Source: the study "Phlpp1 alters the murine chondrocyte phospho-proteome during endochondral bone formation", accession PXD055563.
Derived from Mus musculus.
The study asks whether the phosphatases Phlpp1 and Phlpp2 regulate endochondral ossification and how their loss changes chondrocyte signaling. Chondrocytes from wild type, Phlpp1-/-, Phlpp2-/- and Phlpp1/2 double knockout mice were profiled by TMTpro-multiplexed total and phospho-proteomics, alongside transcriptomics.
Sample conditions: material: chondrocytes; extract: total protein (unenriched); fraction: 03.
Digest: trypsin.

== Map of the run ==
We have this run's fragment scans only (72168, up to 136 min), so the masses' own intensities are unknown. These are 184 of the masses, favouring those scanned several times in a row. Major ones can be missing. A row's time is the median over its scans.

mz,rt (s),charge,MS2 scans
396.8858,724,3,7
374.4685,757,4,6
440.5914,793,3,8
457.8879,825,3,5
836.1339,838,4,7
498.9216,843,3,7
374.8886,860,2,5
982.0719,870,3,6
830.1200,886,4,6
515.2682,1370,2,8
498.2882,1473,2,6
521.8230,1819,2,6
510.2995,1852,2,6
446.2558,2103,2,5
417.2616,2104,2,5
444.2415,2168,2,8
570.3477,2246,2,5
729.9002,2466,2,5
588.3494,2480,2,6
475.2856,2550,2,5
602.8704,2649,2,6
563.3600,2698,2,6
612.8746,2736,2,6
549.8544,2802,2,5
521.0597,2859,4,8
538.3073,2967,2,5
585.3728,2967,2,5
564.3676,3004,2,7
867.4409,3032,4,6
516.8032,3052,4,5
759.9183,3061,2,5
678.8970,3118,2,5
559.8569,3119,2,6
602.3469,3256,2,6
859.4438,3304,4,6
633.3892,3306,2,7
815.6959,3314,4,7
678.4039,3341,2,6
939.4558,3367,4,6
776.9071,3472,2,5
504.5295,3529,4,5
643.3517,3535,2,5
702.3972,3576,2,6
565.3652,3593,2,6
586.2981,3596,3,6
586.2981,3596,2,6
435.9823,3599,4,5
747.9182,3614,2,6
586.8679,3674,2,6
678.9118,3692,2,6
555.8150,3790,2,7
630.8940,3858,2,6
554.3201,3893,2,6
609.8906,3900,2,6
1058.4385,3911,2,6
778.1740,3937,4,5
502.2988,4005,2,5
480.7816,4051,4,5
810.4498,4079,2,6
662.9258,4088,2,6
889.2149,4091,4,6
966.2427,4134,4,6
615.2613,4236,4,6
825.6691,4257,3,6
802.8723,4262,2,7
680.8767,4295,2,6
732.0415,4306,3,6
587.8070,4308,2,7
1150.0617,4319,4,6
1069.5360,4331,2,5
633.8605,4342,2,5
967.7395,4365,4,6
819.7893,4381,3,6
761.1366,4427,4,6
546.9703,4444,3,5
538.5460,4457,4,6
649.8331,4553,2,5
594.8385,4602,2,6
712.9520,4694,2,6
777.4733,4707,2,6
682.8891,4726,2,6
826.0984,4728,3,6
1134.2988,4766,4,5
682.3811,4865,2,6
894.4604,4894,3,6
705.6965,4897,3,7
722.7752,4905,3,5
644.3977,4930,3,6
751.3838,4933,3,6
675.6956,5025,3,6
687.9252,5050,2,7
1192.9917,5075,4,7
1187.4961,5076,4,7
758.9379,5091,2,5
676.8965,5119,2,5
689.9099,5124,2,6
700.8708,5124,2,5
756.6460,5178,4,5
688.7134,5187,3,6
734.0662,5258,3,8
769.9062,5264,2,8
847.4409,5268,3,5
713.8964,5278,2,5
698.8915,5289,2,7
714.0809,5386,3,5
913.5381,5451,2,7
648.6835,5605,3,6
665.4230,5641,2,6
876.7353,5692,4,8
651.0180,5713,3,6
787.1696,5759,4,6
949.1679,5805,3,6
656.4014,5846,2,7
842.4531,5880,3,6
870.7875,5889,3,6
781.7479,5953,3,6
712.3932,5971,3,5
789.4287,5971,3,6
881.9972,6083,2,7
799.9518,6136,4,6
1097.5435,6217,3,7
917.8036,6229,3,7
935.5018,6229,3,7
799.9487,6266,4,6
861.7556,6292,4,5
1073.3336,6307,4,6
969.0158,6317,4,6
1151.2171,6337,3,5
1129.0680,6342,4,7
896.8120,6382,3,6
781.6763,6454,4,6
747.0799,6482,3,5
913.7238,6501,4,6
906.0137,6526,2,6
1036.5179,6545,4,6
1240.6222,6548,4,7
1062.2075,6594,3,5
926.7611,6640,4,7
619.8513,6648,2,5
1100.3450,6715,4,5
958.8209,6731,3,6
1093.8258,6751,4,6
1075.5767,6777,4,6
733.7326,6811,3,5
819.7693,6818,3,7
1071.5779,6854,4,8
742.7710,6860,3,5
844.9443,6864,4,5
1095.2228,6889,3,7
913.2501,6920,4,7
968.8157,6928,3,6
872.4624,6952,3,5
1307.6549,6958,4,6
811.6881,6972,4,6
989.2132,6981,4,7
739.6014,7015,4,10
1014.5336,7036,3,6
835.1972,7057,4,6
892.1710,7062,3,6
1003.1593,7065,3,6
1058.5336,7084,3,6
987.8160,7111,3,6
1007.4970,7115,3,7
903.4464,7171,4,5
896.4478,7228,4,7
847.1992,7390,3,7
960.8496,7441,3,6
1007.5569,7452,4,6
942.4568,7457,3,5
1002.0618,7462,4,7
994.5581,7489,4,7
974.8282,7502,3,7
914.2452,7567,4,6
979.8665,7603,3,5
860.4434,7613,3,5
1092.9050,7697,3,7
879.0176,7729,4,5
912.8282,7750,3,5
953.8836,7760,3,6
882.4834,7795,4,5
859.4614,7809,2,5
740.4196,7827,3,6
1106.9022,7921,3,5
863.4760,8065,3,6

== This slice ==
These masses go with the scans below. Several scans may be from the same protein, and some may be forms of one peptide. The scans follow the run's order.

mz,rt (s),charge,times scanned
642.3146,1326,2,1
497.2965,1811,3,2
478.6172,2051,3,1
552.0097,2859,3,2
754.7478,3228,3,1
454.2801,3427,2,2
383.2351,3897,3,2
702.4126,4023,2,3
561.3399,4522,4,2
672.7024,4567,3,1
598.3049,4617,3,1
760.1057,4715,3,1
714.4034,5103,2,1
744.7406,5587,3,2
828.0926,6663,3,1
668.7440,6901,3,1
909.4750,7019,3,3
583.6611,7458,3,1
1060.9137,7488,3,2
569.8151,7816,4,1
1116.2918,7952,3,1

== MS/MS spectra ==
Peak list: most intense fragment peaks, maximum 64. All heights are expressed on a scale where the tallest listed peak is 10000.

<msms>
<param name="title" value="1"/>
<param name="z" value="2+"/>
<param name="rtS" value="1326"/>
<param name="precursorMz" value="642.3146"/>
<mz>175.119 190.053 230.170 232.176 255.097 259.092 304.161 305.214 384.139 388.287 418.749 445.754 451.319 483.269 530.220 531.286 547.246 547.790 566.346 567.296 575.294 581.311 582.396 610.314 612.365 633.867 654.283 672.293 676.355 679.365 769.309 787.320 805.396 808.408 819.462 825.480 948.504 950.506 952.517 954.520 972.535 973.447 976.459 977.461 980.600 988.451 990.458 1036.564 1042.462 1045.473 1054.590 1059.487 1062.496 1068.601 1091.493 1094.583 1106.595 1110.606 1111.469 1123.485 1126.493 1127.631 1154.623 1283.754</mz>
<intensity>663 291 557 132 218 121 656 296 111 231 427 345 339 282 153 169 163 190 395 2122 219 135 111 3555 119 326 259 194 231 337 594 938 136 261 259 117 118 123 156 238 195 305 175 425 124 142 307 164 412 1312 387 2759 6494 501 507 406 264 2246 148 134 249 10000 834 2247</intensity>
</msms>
Fragment matches:
190.053 b1
255.097 b2-CH4SO
305.214 intact tag
384.139 b3-CH4SO
418.749 y5^2
451.319 y1
483.269 y6^2
547.790 y7^2
566.346 y2
610.314 p-CH4SO^2
654.283 b6-CH4SO
769.309 b7-CH4SO
819.462 y5-NH3
948.504 y6-NH3
1094.583 y7
Match: (ac)-M(ox)EEGGRDK(tmtpro) - 90%

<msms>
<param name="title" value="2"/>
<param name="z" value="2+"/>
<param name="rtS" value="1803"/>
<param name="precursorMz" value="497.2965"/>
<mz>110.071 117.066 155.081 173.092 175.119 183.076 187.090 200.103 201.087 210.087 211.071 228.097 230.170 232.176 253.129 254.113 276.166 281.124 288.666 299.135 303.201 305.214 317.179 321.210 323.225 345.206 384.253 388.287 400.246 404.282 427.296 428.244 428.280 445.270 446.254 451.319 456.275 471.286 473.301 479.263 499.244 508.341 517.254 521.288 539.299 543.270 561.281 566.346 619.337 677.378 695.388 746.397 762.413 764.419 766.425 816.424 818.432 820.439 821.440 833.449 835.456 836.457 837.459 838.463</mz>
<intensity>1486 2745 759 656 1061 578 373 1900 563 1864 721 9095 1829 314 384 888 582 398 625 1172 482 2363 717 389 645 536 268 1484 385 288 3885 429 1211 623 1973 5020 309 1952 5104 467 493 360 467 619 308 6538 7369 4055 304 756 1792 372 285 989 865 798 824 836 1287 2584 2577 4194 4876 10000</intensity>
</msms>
Fragment matches: none made
Match: unassigned

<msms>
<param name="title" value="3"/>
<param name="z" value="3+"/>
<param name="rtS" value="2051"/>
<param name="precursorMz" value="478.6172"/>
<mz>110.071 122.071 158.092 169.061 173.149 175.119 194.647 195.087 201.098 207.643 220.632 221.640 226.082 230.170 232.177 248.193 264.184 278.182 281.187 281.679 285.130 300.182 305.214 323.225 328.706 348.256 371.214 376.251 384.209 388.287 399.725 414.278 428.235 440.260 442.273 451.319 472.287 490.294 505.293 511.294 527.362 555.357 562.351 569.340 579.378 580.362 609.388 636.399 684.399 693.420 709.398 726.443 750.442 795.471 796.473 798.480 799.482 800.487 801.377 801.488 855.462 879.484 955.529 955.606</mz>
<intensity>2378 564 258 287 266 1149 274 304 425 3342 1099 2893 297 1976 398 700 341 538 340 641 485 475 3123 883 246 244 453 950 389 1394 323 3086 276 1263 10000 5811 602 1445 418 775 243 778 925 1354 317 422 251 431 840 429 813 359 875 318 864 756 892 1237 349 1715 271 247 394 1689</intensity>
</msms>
Fragment matches:
110.071 imm. H
221.640 b1^2
278.182 b2^2
281.679 y2-NH3^2
305.214 intact tag
371.214 b4^2
399.725 b5^2
414.278 a1
428.235 b6^2
442.273 b1
451.319 y1
527.362 a2
555.357 b2
562.351 y2-NH3
579.378 y2
636.399 y3
684.399 b3
693.420 y4
750.442 y5
855.462 b6
879.484 y6
Match: (tmtpro)-HLEGGGQK(tmtpro) - 99%

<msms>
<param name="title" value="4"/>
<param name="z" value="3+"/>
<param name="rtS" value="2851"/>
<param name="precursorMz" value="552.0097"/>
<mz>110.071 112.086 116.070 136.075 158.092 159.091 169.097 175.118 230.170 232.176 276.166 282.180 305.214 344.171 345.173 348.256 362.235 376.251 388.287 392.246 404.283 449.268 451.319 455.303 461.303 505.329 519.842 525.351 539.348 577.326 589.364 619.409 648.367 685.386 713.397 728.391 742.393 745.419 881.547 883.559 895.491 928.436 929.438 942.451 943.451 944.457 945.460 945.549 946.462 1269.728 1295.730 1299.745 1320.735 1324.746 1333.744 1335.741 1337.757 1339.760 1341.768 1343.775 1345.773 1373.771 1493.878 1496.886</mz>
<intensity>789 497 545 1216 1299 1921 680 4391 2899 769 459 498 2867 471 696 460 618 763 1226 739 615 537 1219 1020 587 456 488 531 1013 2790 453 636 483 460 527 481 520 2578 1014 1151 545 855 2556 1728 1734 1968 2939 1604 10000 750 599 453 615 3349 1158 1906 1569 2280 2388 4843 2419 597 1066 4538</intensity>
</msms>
Fragment matches:
112.086 imm. R-NH3
158.092 y1-NH3
175.118 y1
276.166 y2
305.214 intact tag
348.256 a1
376.251 b1
455.303 b3^2
539.348 b5^2
577.326 y5
589.364 y8^2
648.367 y6
728.391 y7-NH3
745.419 y7
Match: (tmtpro)-ATK(tmtpro)PALTSTR - 99%

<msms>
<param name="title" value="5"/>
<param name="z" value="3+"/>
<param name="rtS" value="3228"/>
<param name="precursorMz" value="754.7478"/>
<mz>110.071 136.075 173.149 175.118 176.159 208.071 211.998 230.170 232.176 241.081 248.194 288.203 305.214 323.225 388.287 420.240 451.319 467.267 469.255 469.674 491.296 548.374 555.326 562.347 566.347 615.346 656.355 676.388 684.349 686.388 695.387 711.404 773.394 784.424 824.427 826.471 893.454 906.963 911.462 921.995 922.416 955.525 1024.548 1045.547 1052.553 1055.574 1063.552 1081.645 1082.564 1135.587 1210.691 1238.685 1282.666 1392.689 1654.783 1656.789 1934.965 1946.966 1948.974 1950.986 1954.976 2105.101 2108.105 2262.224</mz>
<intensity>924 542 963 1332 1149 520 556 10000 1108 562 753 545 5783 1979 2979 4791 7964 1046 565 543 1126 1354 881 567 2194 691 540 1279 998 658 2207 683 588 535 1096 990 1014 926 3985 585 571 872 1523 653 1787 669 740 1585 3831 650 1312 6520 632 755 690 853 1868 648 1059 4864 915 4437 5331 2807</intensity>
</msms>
Fragment matches:
305.214 intact tag
420.240 b1
451.319 y1
491.296 b3^2
555.326 b4^2
566.347 y2
676.388 b6^2
695.387 y3
784.424 b8^2
824.427 y4
893.454 y5-H2O
911.462 y5
921.995 y10^2
1024.548 y6
1135.587 y7-H2O
1210.691 a5
1238.685 b5
1392.689 y9-H2O
2262.224 p
Match: (tmtpro)-DK(tmtpro)EQELSEEDK(tmtpro) - 99%

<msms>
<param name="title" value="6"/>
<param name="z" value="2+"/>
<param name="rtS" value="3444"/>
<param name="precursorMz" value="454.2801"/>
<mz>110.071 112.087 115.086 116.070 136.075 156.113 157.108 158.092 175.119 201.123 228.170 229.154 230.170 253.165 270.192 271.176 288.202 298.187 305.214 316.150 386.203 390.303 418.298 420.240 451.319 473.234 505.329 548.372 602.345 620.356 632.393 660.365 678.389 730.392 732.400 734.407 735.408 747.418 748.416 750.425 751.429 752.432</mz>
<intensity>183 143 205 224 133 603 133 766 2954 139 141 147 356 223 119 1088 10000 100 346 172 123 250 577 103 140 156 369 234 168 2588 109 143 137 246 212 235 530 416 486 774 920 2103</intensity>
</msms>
Fragment matches: none made
Match: no confident match

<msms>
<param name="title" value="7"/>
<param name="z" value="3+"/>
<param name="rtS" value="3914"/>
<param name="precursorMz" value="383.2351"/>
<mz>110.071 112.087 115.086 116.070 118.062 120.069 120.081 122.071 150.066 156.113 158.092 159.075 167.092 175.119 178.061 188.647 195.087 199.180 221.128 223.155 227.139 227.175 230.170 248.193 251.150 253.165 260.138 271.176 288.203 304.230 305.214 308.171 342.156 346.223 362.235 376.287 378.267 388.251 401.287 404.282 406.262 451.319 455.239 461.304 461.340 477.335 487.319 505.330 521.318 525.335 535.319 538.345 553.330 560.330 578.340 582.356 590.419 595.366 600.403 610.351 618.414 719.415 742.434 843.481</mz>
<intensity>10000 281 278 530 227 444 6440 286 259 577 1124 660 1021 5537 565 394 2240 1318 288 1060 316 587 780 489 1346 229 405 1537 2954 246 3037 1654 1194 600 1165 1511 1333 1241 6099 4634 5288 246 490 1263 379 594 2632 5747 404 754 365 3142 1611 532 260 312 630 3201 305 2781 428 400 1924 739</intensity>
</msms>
Fragment matches:
110.071 imm. H
112.087 imm. R-NH3
120.081 imm. F
158.092 y1-NH3
167.092 int(GH-CO)
175.119 y1
195.087 int(GH)
199.180 int(LL-CO)
223.155 int(HL-CO)
227.175 int(LL)
251.150 int(HL)
271.176 y2-NH3
288.203 y2
305.214 intact tag
308.171 int(GHL)
342.156 int(FGH)
378.267 a1
401.287 y3
406.262 b1
455.239 int(FGHL)
521.318 y4-NH3
525.335 a2
535.319 b2-H2O
538.345 y4
553.330 b2
578.340 y5-NH3
582.356 a3
595.366 y5
610.351 b3
742.434 y6
Match: (tmtpro)-TFGHLLR - 99%

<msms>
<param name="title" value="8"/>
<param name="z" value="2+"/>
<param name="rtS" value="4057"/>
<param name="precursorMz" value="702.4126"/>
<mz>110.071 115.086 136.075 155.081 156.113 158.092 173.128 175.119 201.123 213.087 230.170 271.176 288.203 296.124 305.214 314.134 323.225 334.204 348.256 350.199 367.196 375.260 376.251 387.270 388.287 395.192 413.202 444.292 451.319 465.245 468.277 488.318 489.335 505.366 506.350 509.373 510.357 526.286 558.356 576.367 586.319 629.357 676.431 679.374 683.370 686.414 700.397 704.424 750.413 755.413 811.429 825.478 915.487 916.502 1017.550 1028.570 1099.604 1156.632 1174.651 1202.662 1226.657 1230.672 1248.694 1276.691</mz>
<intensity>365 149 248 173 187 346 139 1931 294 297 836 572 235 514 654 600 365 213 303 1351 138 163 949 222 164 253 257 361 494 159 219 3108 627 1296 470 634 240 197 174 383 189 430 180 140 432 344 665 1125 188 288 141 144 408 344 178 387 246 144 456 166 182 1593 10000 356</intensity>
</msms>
Fragment matches:
158.092 y1-NH3
175.119 y1
271.176 y2-NH3
288.203 y2
296.124 int(PDT-H2O)
305.214 intact tag
314.134 int(PDT)
348.256 a1
376.251 b1
387.270 y3
413.202 int(PDTV)
488.318 y4
489.335 b2
526.286 int(PDTVL)
558.356 b3-H2O
576.367 b3
586.319 y5-NH3
676.431 a4
683.370 y6-NH3
686.414 b4-H2O
700.397 y6
704.424 b4
811.429 y7-NH3
915.487 y8
916.502 b6
1017.550 b7
1028.570 y9
Match: (tmtpro)-ALSQPDTVLR - 99%

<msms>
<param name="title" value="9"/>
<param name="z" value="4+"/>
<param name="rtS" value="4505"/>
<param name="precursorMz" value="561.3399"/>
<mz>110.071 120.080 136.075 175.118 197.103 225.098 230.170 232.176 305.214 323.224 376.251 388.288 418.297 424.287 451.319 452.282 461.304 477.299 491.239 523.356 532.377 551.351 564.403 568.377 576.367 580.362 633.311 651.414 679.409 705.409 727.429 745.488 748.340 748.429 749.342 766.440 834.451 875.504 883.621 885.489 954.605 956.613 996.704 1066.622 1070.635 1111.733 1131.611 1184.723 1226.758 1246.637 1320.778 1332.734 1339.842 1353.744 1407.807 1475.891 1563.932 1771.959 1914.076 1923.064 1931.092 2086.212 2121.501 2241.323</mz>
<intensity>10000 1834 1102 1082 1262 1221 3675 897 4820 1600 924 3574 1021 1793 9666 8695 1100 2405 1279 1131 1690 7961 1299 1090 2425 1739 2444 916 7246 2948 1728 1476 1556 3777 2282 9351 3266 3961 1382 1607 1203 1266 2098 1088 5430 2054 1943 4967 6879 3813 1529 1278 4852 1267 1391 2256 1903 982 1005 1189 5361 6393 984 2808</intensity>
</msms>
Fragment matches:
110.071 imm. H
120.080 imm. F
197.103 int(SH-CO)
225.098 int(SH)
305.214 intact tag
424.287 a1
451.319 y1
452.282 b1
523.356 a2
551.351 b2
651.414 a3
679.409 b3
748.429 b4-H2O
766.440 b4
883.621 y2
885.489 b5-H2O
996.704 y3
1111.733 y4
1131.611 b7
1226.758 y5
1246.637 b8
1339.842 y6
1563.932 y8
Match: (tmtpro)-FVQSHLDDLK(tmtpro)K(tmtpro) - 99%

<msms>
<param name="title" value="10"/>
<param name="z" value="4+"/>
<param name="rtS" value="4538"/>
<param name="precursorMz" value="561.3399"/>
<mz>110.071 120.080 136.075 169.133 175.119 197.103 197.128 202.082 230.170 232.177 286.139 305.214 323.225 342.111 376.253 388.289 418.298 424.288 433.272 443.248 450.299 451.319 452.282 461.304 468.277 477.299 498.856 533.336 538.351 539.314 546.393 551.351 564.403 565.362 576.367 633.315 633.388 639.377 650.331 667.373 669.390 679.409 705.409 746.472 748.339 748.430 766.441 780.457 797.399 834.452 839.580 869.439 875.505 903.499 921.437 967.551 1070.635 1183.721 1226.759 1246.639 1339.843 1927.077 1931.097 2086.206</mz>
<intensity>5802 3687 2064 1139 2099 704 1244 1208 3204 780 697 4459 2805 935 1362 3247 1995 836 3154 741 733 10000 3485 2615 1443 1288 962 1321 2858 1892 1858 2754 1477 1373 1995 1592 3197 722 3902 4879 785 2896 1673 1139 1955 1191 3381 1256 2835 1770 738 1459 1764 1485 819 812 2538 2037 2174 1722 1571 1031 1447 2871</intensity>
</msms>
Same precursor as scan 9. Shared peaks include scan 9's b1, b2, b3, b4, b8, y1, y5 and y6.
Fragment matches:
110.071 imm. H
120.080 imm. F
305.214 intact tag
424.288 a1
443.248 b5-H2O^2
451.319 y1
452.282 b1
498.856 y3^2
533.336 b2-H2O
551.351 b2
679.409 b3
748.430 b4-H2O
766.441 b4
875.505 a5
903.499 b5
1226.759 y5
1246.639 b8
1339.843 y6
Match: (tmtpro)-FVQSHLDDLK(tmtpro)K(tmtpro) - 98%

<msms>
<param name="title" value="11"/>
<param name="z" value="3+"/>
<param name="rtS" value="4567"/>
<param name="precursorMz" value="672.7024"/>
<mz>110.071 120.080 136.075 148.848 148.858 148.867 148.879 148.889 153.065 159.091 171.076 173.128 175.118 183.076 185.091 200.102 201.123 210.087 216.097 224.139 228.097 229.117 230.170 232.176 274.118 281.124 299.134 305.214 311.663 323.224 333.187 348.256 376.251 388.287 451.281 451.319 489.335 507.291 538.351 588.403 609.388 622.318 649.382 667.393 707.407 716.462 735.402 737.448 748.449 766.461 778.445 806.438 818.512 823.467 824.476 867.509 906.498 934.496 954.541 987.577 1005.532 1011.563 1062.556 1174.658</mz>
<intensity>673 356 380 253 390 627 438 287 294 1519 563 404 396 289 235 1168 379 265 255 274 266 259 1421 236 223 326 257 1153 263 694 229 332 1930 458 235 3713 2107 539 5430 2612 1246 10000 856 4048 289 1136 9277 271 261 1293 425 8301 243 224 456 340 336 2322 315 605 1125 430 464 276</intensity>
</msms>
Fragment matches:
173.128 int(TV-CO)
200.102 int(AQ)
201.123 int(TV)
216.097 int(AGS)
229.117 int(DL)
305.214 intact tag
348.256 a1
376.251 b1
451.319 y1
507.291 b2
538.351 y2
622.318 b3
649.382 y3-H2O
667.393 y3
707.407 a4
735.402 b4
748.449 y4-H2O
766.461 y4
778.445 a5
806.438 b5
867.509 y5
906.498 a6
934.496 b6
954.541 y6
1005.532 b7
1011.563 y7
1062.556 b8
Match: (tmtpro)-AMDLAQAGSTVESK(tmtpro) - 99%

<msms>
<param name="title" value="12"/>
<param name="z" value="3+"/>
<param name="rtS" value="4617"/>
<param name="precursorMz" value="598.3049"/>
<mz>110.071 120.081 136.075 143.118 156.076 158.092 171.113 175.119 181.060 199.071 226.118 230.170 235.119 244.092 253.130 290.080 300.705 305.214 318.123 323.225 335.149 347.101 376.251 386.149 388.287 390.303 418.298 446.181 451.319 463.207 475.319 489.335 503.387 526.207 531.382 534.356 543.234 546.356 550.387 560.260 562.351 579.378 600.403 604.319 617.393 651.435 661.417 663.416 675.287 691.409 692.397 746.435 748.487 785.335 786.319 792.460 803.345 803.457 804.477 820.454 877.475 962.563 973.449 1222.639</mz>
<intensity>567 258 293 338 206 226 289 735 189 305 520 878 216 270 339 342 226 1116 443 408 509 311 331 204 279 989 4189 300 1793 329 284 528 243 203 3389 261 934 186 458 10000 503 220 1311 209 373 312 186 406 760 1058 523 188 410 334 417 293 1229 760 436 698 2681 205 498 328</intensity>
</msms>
Fragment matches:
143.118 int(GL-CO)
158.092 y1-NH3
171.113 int(GL)
175.119 y1
226.118 int(PQ)
244.092 int(QD)
290.080 int(C(cam)E)
305.214 intact tag
318.123 y2-NH3
335.149 y2
347.101 int(C(cam)EG)
386.149 int(PQC(cam))
390.303 a1
418.298 b1
446.181 y3-NH3
463.207 y3
503.387 a2
531.382 b2
543.234 y4-NH3
560.260 y4
663.416 a3
675.287 y5
691.409 b3
785.335 y6-H2O
786.319 y6-NH3
792.460 a4
803.345 y6
820.454 b4
877.475 b5
973.449 y8
Match: (tmtpro)-LLC(cam)EGLQDPQC(cam)R - 99%

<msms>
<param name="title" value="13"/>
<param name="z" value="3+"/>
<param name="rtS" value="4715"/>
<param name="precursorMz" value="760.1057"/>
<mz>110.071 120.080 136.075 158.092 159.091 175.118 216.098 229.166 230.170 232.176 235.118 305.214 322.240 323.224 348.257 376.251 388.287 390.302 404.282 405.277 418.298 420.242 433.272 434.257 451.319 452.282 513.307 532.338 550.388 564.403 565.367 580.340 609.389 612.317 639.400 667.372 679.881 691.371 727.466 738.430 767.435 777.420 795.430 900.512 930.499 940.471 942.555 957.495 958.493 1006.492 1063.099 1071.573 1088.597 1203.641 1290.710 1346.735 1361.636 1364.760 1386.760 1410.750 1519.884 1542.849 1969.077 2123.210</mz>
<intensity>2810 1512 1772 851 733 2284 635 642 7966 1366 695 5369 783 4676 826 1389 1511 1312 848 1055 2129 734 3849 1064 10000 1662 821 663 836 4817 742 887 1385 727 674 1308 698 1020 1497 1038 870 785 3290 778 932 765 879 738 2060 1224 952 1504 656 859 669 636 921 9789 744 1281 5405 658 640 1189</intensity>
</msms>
Fragment matches: none made
Match: no confident match

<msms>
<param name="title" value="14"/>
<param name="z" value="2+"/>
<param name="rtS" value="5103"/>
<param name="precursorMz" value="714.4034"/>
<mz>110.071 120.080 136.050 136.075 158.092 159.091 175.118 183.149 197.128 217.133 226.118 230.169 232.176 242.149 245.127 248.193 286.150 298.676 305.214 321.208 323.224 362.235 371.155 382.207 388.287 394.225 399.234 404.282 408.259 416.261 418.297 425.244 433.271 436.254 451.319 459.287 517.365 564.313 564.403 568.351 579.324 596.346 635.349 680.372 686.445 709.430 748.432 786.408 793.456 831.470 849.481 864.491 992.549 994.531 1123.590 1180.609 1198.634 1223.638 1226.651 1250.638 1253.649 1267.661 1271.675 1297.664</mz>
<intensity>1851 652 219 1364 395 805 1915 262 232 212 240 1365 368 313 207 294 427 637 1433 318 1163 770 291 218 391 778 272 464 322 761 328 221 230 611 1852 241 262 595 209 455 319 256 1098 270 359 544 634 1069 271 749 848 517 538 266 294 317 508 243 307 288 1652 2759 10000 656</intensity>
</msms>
Fragment matches:
136.075 imm. Y
158.092 y1-NH3
175.118 y1
286.150 y2-NH3
305.214 intact tag
399.234 y3-NH3
408.259 a1
416.261 y3
436.254 b1
564.313 b2
579.324 y4
635.349 b3
680.372 y5
748.432 b4
793.456 y6
831.470 b5-H2O
849.481 b5
864.491 y7
992.549 y8
994.531 b6-H2O
Match: (tmtpro)-MQALTYLQR - 99%

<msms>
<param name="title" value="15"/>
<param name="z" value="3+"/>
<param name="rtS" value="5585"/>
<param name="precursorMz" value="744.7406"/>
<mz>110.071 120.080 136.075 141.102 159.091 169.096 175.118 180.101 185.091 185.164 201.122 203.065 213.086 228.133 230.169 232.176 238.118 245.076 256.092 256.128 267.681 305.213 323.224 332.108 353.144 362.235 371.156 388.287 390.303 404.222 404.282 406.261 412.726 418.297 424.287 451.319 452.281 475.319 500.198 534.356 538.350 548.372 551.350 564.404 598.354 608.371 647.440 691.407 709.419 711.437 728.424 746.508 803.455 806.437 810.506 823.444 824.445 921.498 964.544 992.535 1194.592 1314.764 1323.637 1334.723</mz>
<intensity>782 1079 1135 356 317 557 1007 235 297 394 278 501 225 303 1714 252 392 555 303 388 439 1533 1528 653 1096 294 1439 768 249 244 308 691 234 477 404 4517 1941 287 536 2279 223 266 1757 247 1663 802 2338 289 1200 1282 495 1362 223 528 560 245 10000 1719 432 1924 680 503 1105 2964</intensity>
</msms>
Fragment matches:
120.080 imm. F
141.102 int(PA-CO)
169.096 int(PA)
185.091 int(DP-CO)
203.065 int(SD)
213.086 int(DP)
238.118 int(PAS-H2O)
245.076 int(DE)
256.128 int(PAS)
305.213 intact tag
332.108 int(SDE)
371.156 int(GTDP)
424.287 a1
451.319 y1
452.281 b1
500.198 int(PASDE)
534.356 y2-CH4SO
551.350 b2
598.354 y2
608.371 b3
647.440 y3-CH4SO
691.407 b4-H2O
709.419 b4
711.437 y3
746.508 y4-CH4SO
806.437 b5-H2O
810.506 y4
824.445 b5
921.498 b6
964.544 a7
992.535 b7
1194.592 b9
1323.637 b10
Match: (tmtpro)-FVGTDPASDEVVLM(ox)K(tmtpro) - 99%

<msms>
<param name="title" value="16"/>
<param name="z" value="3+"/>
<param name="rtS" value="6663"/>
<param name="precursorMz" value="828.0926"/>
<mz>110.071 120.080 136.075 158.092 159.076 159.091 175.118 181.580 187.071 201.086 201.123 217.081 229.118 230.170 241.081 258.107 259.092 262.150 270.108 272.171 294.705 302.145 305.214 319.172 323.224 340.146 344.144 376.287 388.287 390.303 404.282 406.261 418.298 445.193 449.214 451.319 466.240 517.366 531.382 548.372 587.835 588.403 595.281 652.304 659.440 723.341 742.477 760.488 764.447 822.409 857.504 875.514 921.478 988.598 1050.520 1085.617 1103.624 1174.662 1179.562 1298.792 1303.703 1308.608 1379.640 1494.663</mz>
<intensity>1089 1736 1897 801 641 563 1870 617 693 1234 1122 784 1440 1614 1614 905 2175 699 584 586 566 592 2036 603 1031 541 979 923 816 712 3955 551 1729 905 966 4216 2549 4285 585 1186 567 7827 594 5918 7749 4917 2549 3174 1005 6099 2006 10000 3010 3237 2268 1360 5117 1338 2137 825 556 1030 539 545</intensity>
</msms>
Fragment matches:
120.080 imm. F
158.092 y1-NH3
159.076 int(DA-CO)
175.118 y1
187.071 int(DA)
201.086 int(AE)
201.123 int(DL-CO)
217.081 int(TD)
229.118 int(DL)
241.081 int(EE-H2O)
258.107 int(AGE)
259.092 int(EE)
262.150 y2
302.145 y3-NH3
305.214 intact tag
319.172 y3
344.144 int(DLD)
376.287 a1
404.282 b1
445.193 int(TDLD)
449.214 y4-NH3
466.240 y4
517.366 b2
588.403 b3
595.281 y5
652.304 y6
659.440 b4
723.341 y7
742.477 b5-H2O
760.488 b5
822.409 y8
857.504 b6-H2O
875.514 b6
921.478 y9
988.598 b7
1050.520 y10
1085.617 b8-H2O
1103.624 b8
1174.662 b9
1179.562 y11
1303.703 b10
1308.608 y12
1379.640 y13
1494.663 y14
Match: (tmtpro)-VLAATDLDAEEEVVAGEFGSR - 99%

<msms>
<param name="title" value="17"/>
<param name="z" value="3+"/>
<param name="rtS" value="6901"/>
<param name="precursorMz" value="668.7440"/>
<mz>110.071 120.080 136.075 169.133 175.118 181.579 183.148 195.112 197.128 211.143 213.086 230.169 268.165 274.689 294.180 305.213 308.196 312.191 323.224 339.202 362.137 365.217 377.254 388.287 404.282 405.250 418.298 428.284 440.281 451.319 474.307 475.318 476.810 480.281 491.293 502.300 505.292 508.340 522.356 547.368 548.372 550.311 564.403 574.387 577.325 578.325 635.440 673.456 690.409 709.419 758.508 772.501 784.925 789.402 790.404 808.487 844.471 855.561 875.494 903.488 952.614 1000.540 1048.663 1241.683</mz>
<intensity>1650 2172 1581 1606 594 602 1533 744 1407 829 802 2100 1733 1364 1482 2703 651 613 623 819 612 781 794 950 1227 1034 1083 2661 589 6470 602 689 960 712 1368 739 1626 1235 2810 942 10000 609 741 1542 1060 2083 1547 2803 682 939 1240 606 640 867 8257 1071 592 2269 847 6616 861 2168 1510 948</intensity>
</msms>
Fragment matches:
110.071 imm. H
305.213 intact tag
404.282 b1
451.319 y1
475.318 b2
522.356 y2
574.387 b3
635.440 y3
673.456 b4
772.501 y4
855.561 b6-CH4SO
Match: (tmtpro)-VAVVVM(ox)DVVHLAK(tmtpro) - 99%

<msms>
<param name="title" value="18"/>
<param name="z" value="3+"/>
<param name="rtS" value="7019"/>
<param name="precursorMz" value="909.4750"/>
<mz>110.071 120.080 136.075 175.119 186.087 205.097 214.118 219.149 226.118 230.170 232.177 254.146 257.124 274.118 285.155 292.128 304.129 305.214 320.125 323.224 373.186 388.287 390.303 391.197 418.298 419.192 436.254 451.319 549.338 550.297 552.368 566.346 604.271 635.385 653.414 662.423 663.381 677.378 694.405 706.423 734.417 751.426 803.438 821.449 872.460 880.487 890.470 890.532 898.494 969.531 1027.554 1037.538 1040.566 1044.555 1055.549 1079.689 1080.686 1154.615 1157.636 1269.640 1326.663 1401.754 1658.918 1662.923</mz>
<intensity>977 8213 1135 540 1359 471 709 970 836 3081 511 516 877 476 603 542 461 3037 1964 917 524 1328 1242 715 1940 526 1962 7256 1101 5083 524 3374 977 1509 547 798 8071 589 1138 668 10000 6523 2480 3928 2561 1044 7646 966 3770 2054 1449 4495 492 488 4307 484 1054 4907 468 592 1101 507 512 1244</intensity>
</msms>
Fragment matches:
120.080 imm. F
186.087 int(NA)
205.097 int(GF)
214.118 int(VN)
257.124 int(NAA)
285.155 int(VNA)
305.214 intact tag
320.125 int(N(deam)GF)
419.192 int(FVN(deam)G)
436.254 b1
451.319 y1
550.297 b2
566.346 y2
635.385 a3
663.381 b3
677.378 y3-NH3
694.405 y3
706.423 a4
734.417 b4
751.426 y4
803.438 b5-H2O
821.449 b5
880.487 y5-H2O
890.470 b6-H2O
898.494 y5
969.531 y6
1027.554 a7
1037.538 b7-H2O
1040.566 y7
1055.549 b7
1154.615 b8
1269.640 b9
1326.663 b10
Match: (tmtpro)-MNLASSFVN(deam)GFVNAAFGQDK(tmtpro) - 98%

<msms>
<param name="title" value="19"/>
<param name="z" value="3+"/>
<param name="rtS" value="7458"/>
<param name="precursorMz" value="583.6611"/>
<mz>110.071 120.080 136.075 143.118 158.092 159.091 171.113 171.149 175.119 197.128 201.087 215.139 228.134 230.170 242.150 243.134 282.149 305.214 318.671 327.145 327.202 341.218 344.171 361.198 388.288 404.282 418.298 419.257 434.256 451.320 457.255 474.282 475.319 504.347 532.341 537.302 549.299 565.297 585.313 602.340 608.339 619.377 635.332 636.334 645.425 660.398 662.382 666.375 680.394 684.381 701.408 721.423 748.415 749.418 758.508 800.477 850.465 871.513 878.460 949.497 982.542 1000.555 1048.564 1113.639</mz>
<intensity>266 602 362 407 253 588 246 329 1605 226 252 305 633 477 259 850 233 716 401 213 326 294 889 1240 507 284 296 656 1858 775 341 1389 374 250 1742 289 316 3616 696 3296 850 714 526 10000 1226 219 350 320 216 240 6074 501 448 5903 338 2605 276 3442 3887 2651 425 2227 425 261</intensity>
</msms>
Fragment matches:
143.118 int(AV-CO)
158.092 y1-NH3
159.091 imm. W
171.113 int(AV)
175.119 y1
201.087 int(EA)
215.139 int(LE-CO)
228.134 int(VQ)
242.150 int(QL)
243.134 int(LE)
305.214 intact tag
327.202 int(VVQ)
341.218 int(VQL)
344.171 y2-NH3
361.198 y2
434.256 b1
457.255 y3-NH3
474.282 y3
537.302 a2
565.297 b2
585.313 y4-NH3
602.340 y4
608.339 a3
636.334 b3
684.381 y5-NH3
701.408 y5
721.423 a4
749.418 b4
800.477 y6
850.465 a5
871.513 y7
878.460 b5
949.497 b6
982.542 y8-H2O
1000.555 y8
1048.564 b7
1113.639 y9
Match: (tmtpro)-EMALEAVVQLWR - 99%

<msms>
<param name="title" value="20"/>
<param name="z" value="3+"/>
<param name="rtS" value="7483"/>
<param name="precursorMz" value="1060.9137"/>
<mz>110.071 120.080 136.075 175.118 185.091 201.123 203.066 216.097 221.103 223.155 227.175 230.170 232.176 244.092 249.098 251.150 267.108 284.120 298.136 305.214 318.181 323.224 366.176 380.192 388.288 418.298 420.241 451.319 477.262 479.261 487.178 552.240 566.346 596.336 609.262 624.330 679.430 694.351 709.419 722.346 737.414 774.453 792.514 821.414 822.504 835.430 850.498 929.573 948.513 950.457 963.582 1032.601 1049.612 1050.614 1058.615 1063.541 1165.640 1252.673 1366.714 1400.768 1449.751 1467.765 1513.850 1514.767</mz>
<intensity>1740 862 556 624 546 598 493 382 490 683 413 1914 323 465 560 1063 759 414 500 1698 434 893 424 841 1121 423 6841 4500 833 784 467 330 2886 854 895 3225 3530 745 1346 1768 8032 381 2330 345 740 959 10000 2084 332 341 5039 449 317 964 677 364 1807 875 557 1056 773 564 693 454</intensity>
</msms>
Fragment matches:
110.071 imm. H
120.080 imm. F
201.123 int(LS)
203.066 int(SD)
216.097 int(NT)
223.155 int(HL-CO)
227.175 int(LL)
244.092 int(GGE)
249.098 int(EH-H2O)
251.150 int(HL)
267.108 int(EH)
305.214 intact tag
318.181 int(GFL)
366.176 int(VEH)
380.192 int(EHL)
420.241 b1
451.319 y1
477.262 b2
479.261 int(VEHL)
566.346 y2
596.336 a3
624.330 b3
679.430 y3
709.419 a4
737.414 b4
792.514 y4
822.504 a5
850.498 b5
929.573 y5
963.582 b6
1032.601 b7-H2O
1050.614 b7
1058.615 y6
1165.640 b8
1252.673 b9
1366.714 b10
1400.768 y10
1449.751 b11-H2O
1467.765 b11
1513.850 y11
Match: (tmtpro)-N(deam)GFLLLSDSNTTVLGGEVEHLIDK(tmtpro) - 99%

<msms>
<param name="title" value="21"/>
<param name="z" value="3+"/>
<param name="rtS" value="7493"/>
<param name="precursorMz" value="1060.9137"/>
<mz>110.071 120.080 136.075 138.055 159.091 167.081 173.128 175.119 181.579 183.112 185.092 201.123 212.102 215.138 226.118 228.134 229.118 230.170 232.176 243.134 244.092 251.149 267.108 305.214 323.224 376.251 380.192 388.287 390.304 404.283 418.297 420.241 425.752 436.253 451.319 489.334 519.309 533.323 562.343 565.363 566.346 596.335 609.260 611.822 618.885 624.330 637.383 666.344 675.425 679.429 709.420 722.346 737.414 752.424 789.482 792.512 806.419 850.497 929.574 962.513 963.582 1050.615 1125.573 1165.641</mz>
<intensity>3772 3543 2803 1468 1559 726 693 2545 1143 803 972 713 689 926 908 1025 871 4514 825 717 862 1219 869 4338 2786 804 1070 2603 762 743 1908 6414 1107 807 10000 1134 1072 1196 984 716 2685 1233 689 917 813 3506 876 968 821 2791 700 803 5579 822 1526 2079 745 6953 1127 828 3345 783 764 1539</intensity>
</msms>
The same precursor as scan 20 and at about the same time. The peaks in common include scan 20's b6, b7, b8, y1, y2, y3, y4 and y5.
Fragment matches:
110.071 imm. H
120.080 imm. F
173.128 int(LS-CO)
183.112 int(LS-H2O)
201.123 int(LS)
228.134 int(LGG)
229.118 int(EV)
244.092 int(GGE)
251.149 int(HL)
267.108 int(EH)
305.214 intact tag
380.192 int(EHL)
420.241 b1
451.319 y1
566.346 y2
596.335 a3
624.330 b3
679.429 y3
709.420 a4
737.414 b4
792.512 y4
850.497 b5
929.574 y5
963.582 b6
1050.615 b7
1165.641 b8
Match: (tmtpro)-N(deam)GFLLLSDSNTTVLGGEVEHLIDK(tmtpro) - 99%

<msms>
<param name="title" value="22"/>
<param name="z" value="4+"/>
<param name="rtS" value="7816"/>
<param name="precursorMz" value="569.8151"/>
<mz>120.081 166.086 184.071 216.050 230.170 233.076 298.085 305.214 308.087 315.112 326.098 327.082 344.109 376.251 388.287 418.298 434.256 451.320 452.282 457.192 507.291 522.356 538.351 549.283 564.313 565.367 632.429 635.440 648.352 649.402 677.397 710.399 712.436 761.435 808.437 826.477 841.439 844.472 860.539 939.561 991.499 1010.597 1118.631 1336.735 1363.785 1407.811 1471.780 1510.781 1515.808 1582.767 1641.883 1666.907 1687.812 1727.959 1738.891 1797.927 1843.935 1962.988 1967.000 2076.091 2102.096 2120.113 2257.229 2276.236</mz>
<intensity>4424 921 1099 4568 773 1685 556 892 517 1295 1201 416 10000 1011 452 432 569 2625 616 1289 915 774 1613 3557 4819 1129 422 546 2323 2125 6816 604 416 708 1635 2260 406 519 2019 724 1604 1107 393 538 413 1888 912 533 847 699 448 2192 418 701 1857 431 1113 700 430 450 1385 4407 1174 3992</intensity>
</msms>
Fragment matches: none made
Match: unknown

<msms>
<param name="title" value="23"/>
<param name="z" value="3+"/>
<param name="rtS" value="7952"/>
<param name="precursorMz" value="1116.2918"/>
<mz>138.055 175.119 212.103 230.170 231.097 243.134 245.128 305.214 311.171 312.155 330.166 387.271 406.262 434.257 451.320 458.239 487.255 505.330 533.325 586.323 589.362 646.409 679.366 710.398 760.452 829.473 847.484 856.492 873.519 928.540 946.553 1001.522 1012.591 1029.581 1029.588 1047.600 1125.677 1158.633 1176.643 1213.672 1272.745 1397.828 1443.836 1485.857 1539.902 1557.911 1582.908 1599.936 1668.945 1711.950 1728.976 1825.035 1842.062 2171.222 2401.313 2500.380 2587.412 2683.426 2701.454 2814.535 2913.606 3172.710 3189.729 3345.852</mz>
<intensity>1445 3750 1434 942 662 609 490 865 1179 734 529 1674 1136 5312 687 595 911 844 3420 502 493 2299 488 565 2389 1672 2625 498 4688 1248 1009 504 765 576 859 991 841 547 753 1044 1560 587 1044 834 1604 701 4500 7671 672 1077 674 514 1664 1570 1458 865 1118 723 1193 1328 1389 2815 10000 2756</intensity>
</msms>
Fragment matches:
175.119 y1
212.103 int(PN)
231.097 int(TE)
243.134 int(EL)
245.128 int(PF)
305.214 intact tag
311.171 int(PNV)
312.155 int(VTE-H2O)
330.166 int(VTE)
387.271 y3
406.262 a1
434.257 b1
458.239 int(PNVF)
487.255 int(PFLE)
505.330 a2
533.325 b2
586.323 int(PFLEV)
646.409 b3
760.452 b4
829.473 b5-H2O
847.484 b5
856.492 y7-NH3
873.519 y7
928.540 b6-H2O
946.553 b6
1012.591 y8-NH3
1029.581 y17^2
1029.588 b7-H2O
1047.600 b7
1125.677 y9-NH3
1158.633 b8-H2O
1176.643 b8
1272.745 y10-NH3
1485.857 y12-NH3
1582.908 y13-NH3
1599.936 y13
1711.950 y14-NH3
1728.976 y14
1825.035 y15-NH3
1842.062 y15
2171.222 y18
2401.313 y20
2500.380 y21
2587.412 y22
2683.426 y23-H2O
2701.454 y23
2814.535 y24
2913.606 y25
Match: (tmtpro)-EVLNSVTELSEIEPNVFLRPFLEVIR - 99%

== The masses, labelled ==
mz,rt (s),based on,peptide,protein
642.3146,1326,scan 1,(ac)-M(ox)EEGGRDK(tmtpro),Psmd2
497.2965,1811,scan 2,unlabelled,-
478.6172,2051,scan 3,(tmtpro)-HLEGGGQK(tmtpro),Gbf1
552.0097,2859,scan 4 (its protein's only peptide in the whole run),(tmtpro)-ATK(tmtpro)PALTSTR,Rbm19 (rests on one peptide)
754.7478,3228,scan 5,(tmtpro)-DK(tmtpro)EQELSEEDK(tmtpro),Psmd2
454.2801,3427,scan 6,unlabelled,-
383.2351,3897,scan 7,(tmtpro)-TFGHLLR,Psmd2
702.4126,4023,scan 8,(tmtpro)-ALSQPDTVLR,Rnh1
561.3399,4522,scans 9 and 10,(tmtpro)-FVQSHLDDLK(tmtpro)K(tmtpro),Rrp12
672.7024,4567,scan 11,(tmtpro)-AMDLAQAGSTVESK(tmtpro),Rrp12
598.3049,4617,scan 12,(tmtpro)-LLC(cam)EGLQDPQC(cam)R,Rnh1
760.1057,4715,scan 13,unlabelled,-
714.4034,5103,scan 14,(tmtpro)-MQALTYLQR,Gbf1
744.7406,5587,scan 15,(tmtpro)-FVGTDPASDEVVLM(ox)K(tmtpro),Gbf1
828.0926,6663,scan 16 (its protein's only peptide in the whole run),(tmtpro)-VLAATDLDAEEEVVAGEFGSR,Ercc3 (rests on one peptide)
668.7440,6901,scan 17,(tmtpro)-VAVVVM(ox)DVVHLAK(tmtpro),Rrp12
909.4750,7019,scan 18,(tmtpro)-MNLASSFVN(deam)GFVNAAFGQDK(tmtpro),Psmd2
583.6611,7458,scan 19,(tmtpro)-EMALEAVVQLWR,Gbf1
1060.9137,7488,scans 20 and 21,(tmtpro)-N(deam)GFLLLSDSNTTVLGGEVEHLIDK(tmtpro),Tdrd3
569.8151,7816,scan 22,unlabelled,-
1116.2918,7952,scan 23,(tmtpro)-EVLNSVTELSEIEPNVFLRPFLEVIR,Gbf1

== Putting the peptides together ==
- Scans 1, 5, 7 and 18: 4 peptides of 26S proteasome non-ATPase regulatory subunit 2 (Psmd2, Q8VDM4). These scans cover residues 1-8, 40-50, 370-389 and 674-680 of its 908 residues.
- Scans 3, 14, 15, 19 and 23: 5 peptides of Golgi-specific brefeldin A-resistance guanine nucleotide exchange factor 1 (Gbf1, Q6DFZ1). These scans cover residues 48-73, 121-135, 519-530, 1524-1531 and 1564-1572 of its 1861 residues.
- Scans 8 and 12: 2 peptides of Ribonuclease inhibitor (Rnh1, Q91VI7). These scans cover residues 127-138 and 359-368 of its 456 residues.
- Scans 9, 10, 11 and 17: 3 peptides of RRP12-like protein (Rrp12, Q6P5B0). These scans cover residues 601-614, 810-820 and 969-981 of its 1295 residues.